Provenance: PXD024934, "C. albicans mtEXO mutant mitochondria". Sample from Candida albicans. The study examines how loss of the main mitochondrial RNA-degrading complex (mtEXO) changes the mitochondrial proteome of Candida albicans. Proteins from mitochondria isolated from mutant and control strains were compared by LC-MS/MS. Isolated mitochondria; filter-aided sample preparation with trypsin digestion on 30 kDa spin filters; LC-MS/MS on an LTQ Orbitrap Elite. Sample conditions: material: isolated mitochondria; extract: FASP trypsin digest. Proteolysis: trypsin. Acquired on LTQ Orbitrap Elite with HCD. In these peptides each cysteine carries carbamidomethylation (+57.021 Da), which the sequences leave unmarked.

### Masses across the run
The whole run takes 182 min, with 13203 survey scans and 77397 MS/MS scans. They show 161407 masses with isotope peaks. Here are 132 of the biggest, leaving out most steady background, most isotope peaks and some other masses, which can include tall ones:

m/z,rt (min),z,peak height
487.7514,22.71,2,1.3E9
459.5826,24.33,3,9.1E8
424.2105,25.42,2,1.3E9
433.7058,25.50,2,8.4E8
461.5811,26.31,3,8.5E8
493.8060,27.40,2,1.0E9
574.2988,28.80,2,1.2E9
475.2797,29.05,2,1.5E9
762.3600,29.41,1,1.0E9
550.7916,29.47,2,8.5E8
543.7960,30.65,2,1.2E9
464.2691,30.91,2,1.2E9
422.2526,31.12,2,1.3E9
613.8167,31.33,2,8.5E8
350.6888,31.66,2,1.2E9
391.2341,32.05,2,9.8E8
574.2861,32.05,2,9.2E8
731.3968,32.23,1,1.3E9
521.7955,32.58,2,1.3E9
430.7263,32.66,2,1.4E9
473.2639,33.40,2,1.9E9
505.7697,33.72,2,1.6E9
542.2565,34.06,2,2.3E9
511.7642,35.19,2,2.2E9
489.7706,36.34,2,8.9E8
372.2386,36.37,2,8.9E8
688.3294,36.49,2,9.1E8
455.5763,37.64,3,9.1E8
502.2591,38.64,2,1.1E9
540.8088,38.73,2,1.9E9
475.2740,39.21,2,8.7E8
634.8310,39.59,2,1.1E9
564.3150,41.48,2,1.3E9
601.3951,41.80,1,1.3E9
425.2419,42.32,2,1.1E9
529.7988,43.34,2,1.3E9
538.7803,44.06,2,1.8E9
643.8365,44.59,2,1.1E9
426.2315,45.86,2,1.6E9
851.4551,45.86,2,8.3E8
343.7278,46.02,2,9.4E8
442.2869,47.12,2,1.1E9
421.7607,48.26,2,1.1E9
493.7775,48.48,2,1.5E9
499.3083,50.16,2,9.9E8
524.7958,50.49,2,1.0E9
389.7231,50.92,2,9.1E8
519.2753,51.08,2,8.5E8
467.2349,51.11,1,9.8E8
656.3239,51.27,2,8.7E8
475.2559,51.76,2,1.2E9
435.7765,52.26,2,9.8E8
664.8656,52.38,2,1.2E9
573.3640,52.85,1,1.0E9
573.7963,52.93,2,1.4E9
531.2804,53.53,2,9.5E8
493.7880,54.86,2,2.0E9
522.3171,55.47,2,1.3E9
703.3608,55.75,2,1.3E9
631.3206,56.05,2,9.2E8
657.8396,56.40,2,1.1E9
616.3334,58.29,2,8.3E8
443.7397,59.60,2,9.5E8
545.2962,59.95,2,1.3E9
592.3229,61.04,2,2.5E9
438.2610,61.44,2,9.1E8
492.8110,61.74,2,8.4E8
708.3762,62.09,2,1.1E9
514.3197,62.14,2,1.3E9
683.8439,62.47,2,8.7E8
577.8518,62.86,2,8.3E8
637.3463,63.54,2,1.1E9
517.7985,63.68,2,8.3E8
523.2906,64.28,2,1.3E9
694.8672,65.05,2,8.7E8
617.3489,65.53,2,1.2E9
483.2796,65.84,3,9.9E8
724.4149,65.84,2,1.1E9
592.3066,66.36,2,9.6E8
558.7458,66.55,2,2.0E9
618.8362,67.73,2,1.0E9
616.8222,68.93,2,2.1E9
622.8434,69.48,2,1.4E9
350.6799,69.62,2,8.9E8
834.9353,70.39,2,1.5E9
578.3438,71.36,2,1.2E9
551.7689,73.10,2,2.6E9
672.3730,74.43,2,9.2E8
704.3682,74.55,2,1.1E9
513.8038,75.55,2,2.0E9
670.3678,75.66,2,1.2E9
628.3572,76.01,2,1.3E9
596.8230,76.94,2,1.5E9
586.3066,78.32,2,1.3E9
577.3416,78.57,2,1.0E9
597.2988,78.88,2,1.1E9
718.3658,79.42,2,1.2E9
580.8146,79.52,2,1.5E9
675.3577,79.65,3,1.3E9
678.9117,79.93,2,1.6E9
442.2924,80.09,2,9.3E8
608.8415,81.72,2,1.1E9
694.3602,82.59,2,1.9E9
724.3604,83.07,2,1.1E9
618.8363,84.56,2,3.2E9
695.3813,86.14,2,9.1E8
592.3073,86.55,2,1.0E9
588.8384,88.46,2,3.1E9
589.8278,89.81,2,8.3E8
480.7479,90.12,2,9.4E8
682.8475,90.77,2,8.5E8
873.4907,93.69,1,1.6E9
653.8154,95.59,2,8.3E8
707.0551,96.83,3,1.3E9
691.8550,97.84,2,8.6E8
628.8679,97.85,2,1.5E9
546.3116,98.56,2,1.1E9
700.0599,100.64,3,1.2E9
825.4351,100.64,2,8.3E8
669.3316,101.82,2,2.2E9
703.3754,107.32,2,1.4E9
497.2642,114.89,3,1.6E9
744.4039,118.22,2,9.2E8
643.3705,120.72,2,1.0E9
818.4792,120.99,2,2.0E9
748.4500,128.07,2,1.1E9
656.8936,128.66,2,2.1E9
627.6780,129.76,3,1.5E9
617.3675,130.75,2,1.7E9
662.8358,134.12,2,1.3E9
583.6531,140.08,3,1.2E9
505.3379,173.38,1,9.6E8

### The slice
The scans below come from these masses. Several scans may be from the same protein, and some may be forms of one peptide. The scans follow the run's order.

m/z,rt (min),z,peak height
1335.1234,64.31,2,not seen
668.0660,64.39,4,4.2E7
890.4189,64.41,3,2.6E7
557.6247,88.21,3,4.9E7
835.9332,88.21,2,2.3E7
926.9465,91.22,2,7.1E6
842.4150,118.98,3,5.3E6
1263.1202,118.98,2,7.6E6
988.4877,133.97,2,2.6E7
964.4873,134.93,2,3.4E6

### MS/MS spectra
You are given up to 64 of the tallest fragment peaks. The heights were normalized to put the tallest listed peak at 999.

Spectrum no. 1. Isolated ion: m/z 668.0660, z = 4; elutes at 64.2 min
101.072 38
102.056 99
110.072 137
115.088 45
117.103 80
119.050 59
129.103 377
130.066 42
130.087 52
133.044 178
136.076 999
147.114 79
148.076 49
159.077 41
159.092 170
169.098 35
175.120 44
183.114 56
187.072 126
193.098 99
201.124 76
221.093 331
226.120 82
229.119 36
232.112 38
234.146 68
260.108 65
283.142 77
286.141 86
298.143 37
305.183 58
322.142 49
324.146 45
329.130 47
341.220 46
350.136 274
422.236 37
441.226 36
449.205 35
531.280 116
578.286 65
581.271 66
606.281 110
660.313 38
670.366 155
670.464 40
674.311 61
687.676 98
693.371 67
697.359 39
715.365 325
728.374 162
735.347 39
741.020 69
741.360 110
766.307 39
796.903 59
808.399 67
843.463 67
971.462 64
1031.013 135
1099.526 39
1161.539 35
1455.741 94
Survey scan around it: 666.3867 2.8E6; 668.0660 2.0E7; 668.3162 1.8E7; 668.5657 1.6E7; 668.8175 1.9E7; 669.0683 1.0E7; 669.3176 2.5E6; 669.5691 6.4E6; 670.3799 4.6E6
Peptide: YGEVCPANWHPGDETIKPSPEASK - 0.99
Fragment matches: 147.11: y1+; 234.15: y2+; 305.18: y3+; 531.28: y5+; 715.37: y7+; 843.46: y8+; 422.24: y8++; 1455.74: y14+; 728.37: y14++; 796.90: y15++; 1031.01: y19++; 687.68: y19+++; 741.02: y20+++; 221.09: b2+; 350.14: b3+; 449.21: b4+; 129.10: y1-H2O+; 130.09: y1-NH3+; 697.36: y7-H2O+; 193.10: a2+; 322.14: a3+; 159.08: internal AS; 169.10: internal PA; 187.07: internal GE; 201.12: internal EV-CO; 229.12: internal EV; 232.11: internal VC-CO; 260.11: internal VC; 283.14: internal PAN; 286.14: internal GEV; 298.14: internal PEA; 324.15: internal WH; 329.13: internal CPA; 606.28: internal PANWH; 102.06: Imm-E; 110.07: Imm-H; 133.04: Imm-C(cam); 136.08: Imm-Y; 159.09: Imm-W; 741.36: y20+++ isotope

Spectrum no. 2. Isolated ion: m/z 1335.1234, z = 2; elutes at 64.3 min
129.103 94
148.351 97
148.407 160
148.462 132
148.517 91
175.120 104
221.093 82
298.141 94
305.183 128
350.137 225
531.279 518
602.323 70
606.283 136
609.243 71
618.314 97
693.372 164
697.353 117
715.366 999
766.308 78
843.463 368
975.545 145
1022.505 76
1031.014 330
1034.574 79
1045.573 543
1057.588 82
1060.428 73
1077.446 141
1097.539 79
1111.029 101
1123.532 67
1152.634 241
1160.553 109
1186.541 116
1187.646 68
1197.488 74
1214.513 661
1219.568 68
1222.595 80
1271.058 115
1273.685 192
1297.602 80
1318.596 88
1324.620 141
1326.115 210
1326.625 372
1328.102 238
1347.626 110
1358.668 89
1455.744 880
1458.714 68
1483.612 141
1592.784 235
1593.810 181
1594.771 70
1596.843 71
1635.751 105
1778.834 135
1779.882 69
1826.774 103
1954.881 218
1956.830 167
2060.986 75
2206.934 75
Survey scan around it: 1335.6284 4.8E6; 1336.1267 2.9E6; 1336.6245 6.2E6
The same neutral mass as scan 1, at another charge and at about the same time. Recurring here: that scan's b2+, b3+, y3+, y5+, y7+, y8+, y14+ and y19++.
Peptide: YGEVCPANWHPGDETIKPSPEASK - 0.99
Fragment matches: 305.18: y3+; 531.28: y5+; 618.31: y6+; 715.37: y7+; 843.46: y8+; 1057.59: y10+; 1358.67: y13+; 1455.74: y14+; 1592.78: y15+; 2060.99: y19+; 1031.01: y19++; 1111.03: y20++; 1160.55: y21++; 221.09: b2+; 350.14: b3+; 609.24: b5+; 1077.45: b9+; 1214.51: b10+; 1483.61: b13+; 1826.77: b16+; 1954.88: b17+; 129.10: y1-H2O+; 697.35: y7-H2O+; 1022.51: y19-NH3++; 1060.43: b9-NH3+; 1197.49: b10-NH3+; 1326.12: parent-H2O++; 1326.63: parent-NH3++; 298.14: internal PEA; 606.28: internal PANWH

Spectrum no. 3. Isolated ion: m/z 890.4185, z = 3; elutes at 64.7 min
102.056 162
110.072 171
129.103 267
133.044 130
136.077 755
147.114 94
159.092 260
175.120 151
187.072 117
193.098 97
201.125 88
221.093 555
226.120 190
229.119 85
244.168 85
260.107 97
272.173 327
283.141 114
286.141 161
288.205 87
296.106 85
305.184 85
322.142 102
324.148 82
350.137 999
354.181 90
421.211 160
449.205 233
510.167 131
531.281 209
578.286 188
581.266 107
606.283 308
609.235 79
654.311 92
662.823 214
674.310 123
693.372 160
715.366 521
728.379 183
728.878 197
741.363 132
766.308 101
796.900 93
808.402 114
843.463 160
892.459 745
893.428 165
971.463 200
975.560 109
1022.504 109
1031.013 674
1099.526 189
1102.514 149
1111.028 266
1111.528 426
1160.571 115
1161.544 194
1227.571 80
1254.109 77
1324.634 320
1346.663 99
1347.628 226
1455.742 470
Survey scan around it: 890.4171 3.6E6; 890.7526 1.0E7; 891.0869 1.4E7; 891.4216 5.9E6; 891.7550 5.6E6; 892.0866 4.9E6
Same neutral mass as scan 1, at another charge. Recurring here: scan 1's y3+, y5+, y7+, y8+, y14+, y14++, y15++ and y19++.
Peptide: YGEVCPANWHPGDETIKPSPEASK - 0.90
Fragment matches: 147.11: y1+; 305.18: y3+; 531.28: y5+; 715.37: y7+; 843.46: y8+; 1455.74: y14+; 728.38: y14++; 796.90: y15++; 1031.01: y19++; 1111.03: y20++; 1160.57: y21++; 221.09: b2+; 350.14: b3+; 449.21: b4+; 609.24: b5+; 129.10: y1-H2O+; 1022.50: y19-NH3++; 1102.51: y20-NH3++; 193.10: a2+; 322.14: a3+; 421.21: a4+; 187.07: internal GE; 201.13: internal EV-CO; 229.12: internal EV; 260.11: internal VC; 283.14: internal PAN; 286.14: internal GEV; 324.15: internal WH; 606.28: internal PANWH; 102.06: Imm-E; 110.07: Imm-H; 133.04: Imm-C(cam); 136.08: Imm-Y; 159.09: Imm-W; 728.88: y14++ isotope; 1111.53: y20++ isotope

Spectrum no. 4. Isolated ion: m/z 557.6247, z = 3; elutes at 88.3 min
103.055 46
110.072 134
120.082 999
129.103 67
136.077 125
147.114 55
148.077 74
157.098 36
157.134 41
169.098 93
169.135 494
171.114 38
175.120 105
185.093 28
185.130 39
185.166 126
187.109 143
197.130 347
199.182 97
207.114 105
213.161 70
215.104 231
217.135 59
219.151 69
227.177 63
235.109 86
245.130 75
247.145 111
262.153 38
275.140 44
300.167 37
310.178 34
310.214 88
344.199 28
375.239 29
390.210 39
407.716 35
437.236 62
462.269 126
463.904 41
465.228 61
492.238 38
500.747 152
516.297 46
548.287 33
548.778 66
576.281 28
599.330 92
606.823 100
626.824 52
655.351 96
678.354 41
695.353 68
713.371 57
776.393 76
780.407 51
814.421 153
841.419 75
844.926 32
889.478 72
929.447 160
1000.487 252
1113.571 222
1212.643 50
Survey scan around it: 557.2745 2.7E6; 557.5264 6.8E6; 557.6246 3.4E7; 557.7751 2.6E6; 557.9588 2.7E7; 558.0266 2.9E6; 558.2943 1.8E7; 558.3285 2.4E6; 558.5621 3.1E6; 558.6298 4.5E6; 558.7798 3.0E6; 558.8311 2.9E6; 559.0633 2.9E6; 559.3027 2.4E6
Peptide: VDFPVLADTNHSLSR - 0.99
Fragment matches: 175.12: y1+; 262.15: y2+; 375.24: y3+; 462.27: y4+; 599.33: y5+; 300.17: y5++; 713.37: y6+; 814.42: y7+; 407.72: y7++; 929.45: y8+; 465.23: y8++; 1000.49: y9+; 500.75: y9++; 1113.57: y10+; 1212.64: y11+; 606.82: y11++; 655.35: y12++; 437.24: y12+++; 215.10: b2+; 492.24: y9-NH3++; 548.29: y10-H2O++; 548.78: y10-NH3++; 187.11: a2+; 157.13: internal LA-CO; 169.14: internal PV-CO; 185.13: internal LA; 185.17: internal VL-CO; 197.13: internal PV; 213.16: internal VL; 217.14: internal FP-CO; 245.13: internal FP; 310.21: internal PVL; 344.20: internal FPV; 110.07: Imm-H; 120.08: Imm-F

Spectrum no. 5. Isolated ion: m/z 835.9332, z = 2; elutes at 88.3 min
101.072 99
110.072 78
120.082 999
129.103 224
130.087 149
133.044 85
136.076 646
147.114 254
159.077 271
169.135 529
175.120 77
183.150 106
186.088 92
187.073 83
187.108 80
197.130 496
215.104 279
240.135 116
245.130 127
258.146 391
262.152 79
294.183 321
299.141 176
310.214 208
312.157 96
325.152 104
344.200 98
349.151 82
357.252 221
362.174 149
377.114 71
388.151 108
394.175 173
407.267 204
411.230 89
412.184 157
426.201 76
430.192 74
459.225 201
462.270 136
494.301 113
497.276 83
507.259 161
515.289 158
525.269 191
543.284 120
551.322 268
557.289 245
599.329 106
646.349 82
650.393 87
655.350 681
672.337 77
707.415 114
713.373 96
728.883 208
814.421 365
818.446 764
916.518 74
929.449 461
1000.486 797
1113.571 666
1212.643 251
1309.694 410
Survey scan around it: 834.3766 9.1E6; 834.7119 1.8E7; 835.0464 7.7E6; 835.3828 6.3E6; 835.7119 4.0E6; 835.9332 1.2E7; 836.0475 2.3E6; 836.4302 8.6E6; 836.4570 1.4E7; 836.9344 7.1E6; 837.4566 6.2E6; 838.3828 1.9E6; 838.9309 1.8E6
Same neutral mass as scan 4, in a different charge state and at about the same time. The peaks in common include scan 4's y5+, y6+, y7+, y8+, y9+, y10+, y11+ and y12++.
Peptide: VDFPVLADTNHSLSR - 0.99
Fragment matches: 175.12: y1+; 262.15: y2+; 462.27: y4+; 599.33: y5+; 713.37: y6+; 814.42: y7+; 929.45: y8+; 1000.49: y9+; 1113.57: y10+; 557.29: y10++; 1212.64: y11+; 1309.69: y12+; 655.35: y12++; 728.88: y13++; 215.10: b2+; 362.17: b3+; 459.23: b4+; 646.35: y12-H2O++; 187.11: a2+; 159.08: internal AD-CO; 169.14: internal PV-CO; 187.07: internal AD; 197.13: internal PV; 245.13: internal FP; 310.21: internal PVL; 344.20: internal FPV; 110.07: Imm-H; 120.08: Imm-F

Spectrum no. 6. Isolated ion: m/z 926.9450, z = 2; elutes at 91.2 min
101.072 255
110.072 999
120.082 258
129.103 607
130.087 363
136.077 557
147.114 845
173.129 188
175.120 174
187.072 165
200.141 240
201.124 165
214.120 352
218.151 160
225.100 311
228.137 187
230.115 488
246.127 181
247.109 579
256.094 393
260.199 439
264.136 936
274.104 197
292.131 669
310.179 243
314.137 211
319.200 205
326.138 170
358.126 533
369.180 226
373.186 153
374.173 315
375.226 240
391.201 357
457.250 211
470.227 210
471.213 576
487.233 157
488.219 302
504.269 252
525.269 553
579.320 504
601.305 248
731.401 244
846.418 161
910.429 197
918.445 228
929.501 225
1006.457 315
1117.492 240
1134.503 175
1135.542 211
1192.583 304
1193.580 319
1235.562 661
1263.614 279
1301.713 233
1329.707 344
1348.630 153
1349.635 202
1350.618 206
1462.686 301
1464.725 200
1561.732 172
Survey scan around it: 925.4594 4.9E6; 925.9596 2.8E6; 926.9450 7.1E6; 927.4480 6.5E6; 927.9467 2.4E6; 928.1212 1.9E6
Peptide: QYVNLTQCDNLEDLK - 0.99
Fragment matches: 147.11: y1+; 260.20: y2+; 375.23: y3+; 504.27: y4+; 731.40: y6+; 846.42: y7+; 1006.46: y8+; 1134.50: y9+; 1235.56: y10+; 1348.63: y11+; 1462.69: y12+; 292.13: b2+; 391.20: b3+; 1349.64: b11+; 129.10: y1-H2O+; 130.09: y1-NH3+; 1117.49: y9-NH3+; 373.19: b3-H2O+; 374.17: b3-NH3+; 487.23: b4-H2O+; 488.22: b4-NH3+; 601.31: b5-NH3+; 101.07: a1+; 264.14: a2+; 918.45: parent-NH3++; 200.14: internal NL-CO; 214.12: internal VN; 228.14: internal NL; 230.12: internal TQ; 136.08: Imm-Y

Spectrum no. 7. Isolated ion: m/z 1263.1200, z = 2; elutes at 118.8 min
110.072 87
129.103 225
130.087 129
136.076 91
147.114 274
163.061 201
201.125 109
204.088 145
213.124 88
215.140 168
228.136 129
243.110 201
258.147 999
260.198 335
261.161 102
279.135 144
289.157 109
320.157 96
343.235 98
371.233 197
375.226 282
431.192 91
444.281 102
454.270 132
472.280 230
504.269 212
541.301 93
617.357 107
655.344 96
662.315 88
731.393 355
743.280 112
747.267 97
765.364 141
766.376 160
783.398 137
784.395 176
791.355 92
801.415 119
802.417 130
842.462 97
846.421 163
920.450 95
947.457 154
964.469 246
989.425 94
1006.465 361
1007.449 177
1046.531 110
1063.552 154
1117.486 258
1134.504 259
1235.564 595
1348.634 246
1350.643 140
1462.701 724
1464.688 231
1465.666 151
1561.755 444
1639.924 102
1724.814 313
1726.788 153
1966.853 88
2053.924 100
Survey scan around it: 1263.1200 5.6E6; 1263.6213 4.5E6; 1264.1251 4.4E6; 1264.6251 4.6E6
Relative to scan 6, the neutral mass is about 672.35 Da heavier. The peaks in common include that scan's y4+, y6+, y7+, y8+, y9+, y10+, y11+ and y12+. Shifted by that mass: scan 6's b2+ to 964.47 (b9+ here), b3+ to 1063.55 (b10+ here).
Peptide: SGLLTSNQYVNLTQCDNLEDLK - 0.99
Fragment matches: 147.11: y1+; 260.20: y2+; 375.23: y3+; 504.27: y4+; 617.36: y5+; 731.39: y6+; 846.42: y7+; 1006.47: y8+; 1134.50: y9+; 1235.56: y10+; 1348.63: y11+; 1462.70: y12+; 1561.76: y13+; 1724.81: y14+; 2053.92: y17+; 258.15: b3+; 371.23: b4+; 472.28: b5+; 801.42: b8+; 964.47: b9+; 1063.55: b10+; 129.10: y1-H2O+; 130.09: y1-NH3+; 989.43: y8-NH3+; 1117.49: y9-NH3+; 454.27: b5-H2O+; 541.30: b6-H2O+; 655.34: b7-H2O+; 783.40: b8-H2O+; 784.40: b8-NH3+; 947.46: b9-NH3+; 1046.53: b10-NH3+; 343.24: a4+; 444.28: a5+; 215.14: internal LT; 228.14: internal NL; 243.11: internal NQ; 431.19: internal TSNQ; 136.08: Imm-Y

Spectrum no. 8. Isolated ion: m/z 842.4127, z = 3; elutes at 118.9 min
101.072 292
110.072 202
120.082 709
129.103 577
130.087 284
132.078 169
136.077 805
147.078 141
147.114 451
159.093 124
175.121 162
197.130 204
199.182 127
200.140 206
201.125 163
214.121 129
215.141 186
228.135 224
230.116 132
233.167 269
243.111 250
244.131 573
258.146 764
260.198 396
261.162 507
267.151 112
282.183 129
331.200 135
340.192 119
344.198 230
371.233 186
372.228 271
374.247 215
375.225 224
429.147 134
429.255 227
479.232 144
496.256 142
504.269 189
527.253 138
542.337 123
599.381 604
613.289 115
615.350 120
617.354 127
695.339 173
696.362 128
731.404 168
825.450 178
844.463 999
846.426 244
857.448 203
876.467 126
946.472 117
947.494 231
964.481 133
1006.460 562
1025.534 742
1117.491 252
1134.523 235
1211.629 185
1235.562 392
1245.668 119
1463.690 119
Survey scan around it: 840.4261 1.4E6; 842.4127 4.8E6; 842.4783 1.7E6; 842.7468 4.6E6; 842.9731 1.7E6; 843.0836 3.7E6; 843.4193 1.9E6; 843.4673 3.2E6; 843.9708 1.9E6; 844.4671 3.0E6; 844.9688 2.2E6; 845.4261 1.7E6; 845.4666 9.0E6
Same neutral mass as scan 7, in a different charge state and at about the same time. The peaks in common include scan 7's y3+, y4+, y5+, y6+, y7+, y8+, y9+ and y10+.
Peptide: SGLLTSNQYVNLTQCDNLEDLK - 0.99
Fragment matches: 147.11: y1+; 260.20: y2+; 375.23: y3+; 504.27: y4+; 617.35: y5+; 731.40: y6+; 846.43: y7+; 1006.46: y8+; 1134.52: y9+; 1235.56: y10+; 258.15: b3+; 371.23: b4+; 964.48: b9+; 129.10: y1-H2O+; 130.09: y1-NH3+; 1117.49: y9-NH3+; 946.47: b9-H2O+; 101.07: Imm-Q; 136.08: Imm-Y
Probable co-eluting peptide: FLLVSVPAPNSIDPSK, charge 2, m/z 842.47; its peaks: 261.16: b2+; 331.20: y3+; 374.25: b3+; 857.45: y8+; 1025.53: y10+; 1211.63: y12+

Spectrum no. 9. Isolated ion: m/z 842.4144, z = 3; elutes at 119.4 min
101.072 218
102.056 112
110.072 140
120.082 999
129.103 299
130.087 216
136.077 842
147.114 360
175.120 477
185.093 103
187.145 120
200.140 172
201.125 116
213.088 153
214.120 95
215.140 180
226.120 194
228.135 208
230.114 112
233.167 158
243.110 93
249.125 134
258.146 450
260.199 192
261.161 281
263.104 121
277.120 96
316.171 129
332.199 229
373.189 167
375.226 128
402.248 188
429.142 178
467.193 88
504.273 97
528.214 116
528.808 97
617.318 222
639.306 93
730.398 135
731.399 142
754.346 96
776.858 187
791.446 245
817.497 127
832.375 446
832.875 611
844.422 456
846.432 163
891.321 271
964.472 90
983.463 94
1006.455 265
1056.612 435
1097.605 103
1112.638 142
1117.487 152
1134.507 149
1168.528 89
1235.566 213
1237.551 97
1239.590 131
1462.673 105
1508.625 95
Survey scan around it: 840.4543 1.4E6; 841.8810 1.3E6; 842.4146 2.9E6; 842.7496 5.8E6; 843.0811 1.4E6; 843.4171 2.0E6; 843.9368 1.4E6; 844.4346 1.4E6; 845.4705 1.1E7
The same neutral mass as scan 7, in a different charge state. Shared peaks include scan 7's y2+, y3+, y4+, y6+, y7+, y8+, y9+ and y10+.
Peptide: SGLLTSNQYVNLTQCDNLEDLK - 0.99
Fragment matches: 147.11: y1+; 260.20: y2+; 375.23: y3+; 504.27: y4+; 731.40: y6+; 846.43: y7+; 1006.46: y8+; 1134.51: y9+; 1235.57: y10+; 258.15: b3+; 964.47: b9+; 129.10: y1-H2O+; 130.09: y1-NH3+; 1117.49: y9-NH3+; 101.07: Imm-Q; 102.06: Imm-E; 136.08: Imm-Y

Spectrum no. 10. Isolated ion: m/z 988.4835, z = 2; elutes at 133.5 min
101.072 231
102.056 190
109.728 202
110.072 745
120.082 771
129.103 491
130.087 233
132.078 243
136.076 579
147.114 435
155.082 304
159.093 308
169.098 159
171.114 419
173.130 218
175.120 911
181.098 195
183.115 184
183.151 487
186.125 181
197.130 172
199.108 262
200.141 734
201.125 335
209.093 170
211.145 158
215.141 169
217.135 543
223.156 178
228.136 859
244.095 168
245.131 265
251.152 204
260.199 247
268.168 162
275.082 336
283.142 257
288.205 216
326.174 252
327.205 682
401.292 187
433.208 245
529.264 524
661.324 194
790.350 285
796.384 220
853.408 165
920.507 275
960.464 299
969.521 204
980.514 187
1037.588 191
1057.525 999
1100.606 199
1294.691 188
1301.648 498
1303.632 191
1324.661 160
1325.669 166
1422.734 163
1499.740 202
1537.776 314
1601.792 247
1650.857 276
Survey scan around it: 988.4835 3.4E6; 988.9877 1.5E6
Peptide: NCVSADDLDDLNIEIIR selected as M+1 - 0.65; or anything else - 0.35
Fragment matches: 175.12: y1+; 288.21: y2+; 401.29: y3+; 1100.61: y9+; 1601.79: y14+; 275.08: b2+; 102.06: Imm-E

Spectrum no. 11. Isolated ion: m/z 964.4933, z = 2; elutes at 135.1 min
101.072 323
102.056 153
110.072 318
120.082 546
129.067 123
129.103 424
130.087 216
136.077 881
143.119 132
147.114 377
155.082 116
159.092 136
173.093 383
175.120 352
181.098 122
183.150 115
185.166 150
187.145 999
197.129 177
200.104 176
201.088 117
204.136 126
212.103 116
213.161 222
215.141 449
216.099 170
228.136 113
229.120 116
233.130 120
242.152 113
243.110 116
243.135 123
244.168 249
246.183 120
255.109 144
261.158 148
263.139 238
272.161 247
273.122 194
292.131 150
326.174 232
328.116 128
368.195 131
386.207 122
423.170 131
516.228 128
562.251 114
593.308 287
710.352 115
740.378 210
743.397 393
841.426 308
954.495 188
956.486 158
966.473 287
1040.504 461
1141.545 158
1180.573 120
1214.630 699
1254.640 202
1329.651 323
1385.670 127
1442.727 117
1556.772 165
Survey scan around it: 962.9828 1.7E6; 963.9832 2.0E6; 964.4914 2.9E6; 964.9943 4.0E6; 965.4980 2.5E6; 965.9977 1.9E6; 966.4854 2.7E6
Peptide: none found

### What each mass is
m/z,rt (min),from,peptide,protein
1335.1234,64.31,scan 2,YGEVCPANWHPGDETIKPSPEASK,TSA1B
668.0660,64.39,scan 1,YGEVCPANWHPGDETIKPSPEASK,TSA1B
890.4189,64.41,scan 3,YGEVCPANWHPGDETIKPSPEASK,TSA1B
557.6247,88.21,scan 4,VDFPVLADTNHSLSR,TSA1B
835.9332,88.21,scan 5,VDFPVLADTNHSLSR,TSA1B
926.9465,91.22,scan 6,QYVNLTQCDNLEDLK,VMA6
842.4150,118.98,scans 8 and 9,SGLLTSNQYVNLTQCDNLEDLK,VMA6
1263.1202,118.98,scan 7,SGLLTSNQYVNLTQCDNLEDLK,VMA6
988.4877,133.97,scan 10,NCVSADDLDDLNIEIIR selected as M+1 (uncertain),"VMA6, if the peptide is right"
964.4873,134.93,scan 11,unlabelled,-

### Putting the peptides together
- Scans 1, 2, 3, 4 and 5: 2 peptides of Peroxiredoxin TSA1-B (TSA1B, P0CU34). These scans cover residues 96-110 and 165-188 of its 196 residues.
- Scans 6, 7, 8 and 9: 2 peptides of V-type proton ATPase subunit (VMA6, A0A1D8PKX3). These scans cover residues 22-43 of its 348 residues. Scan 10 may belong here too.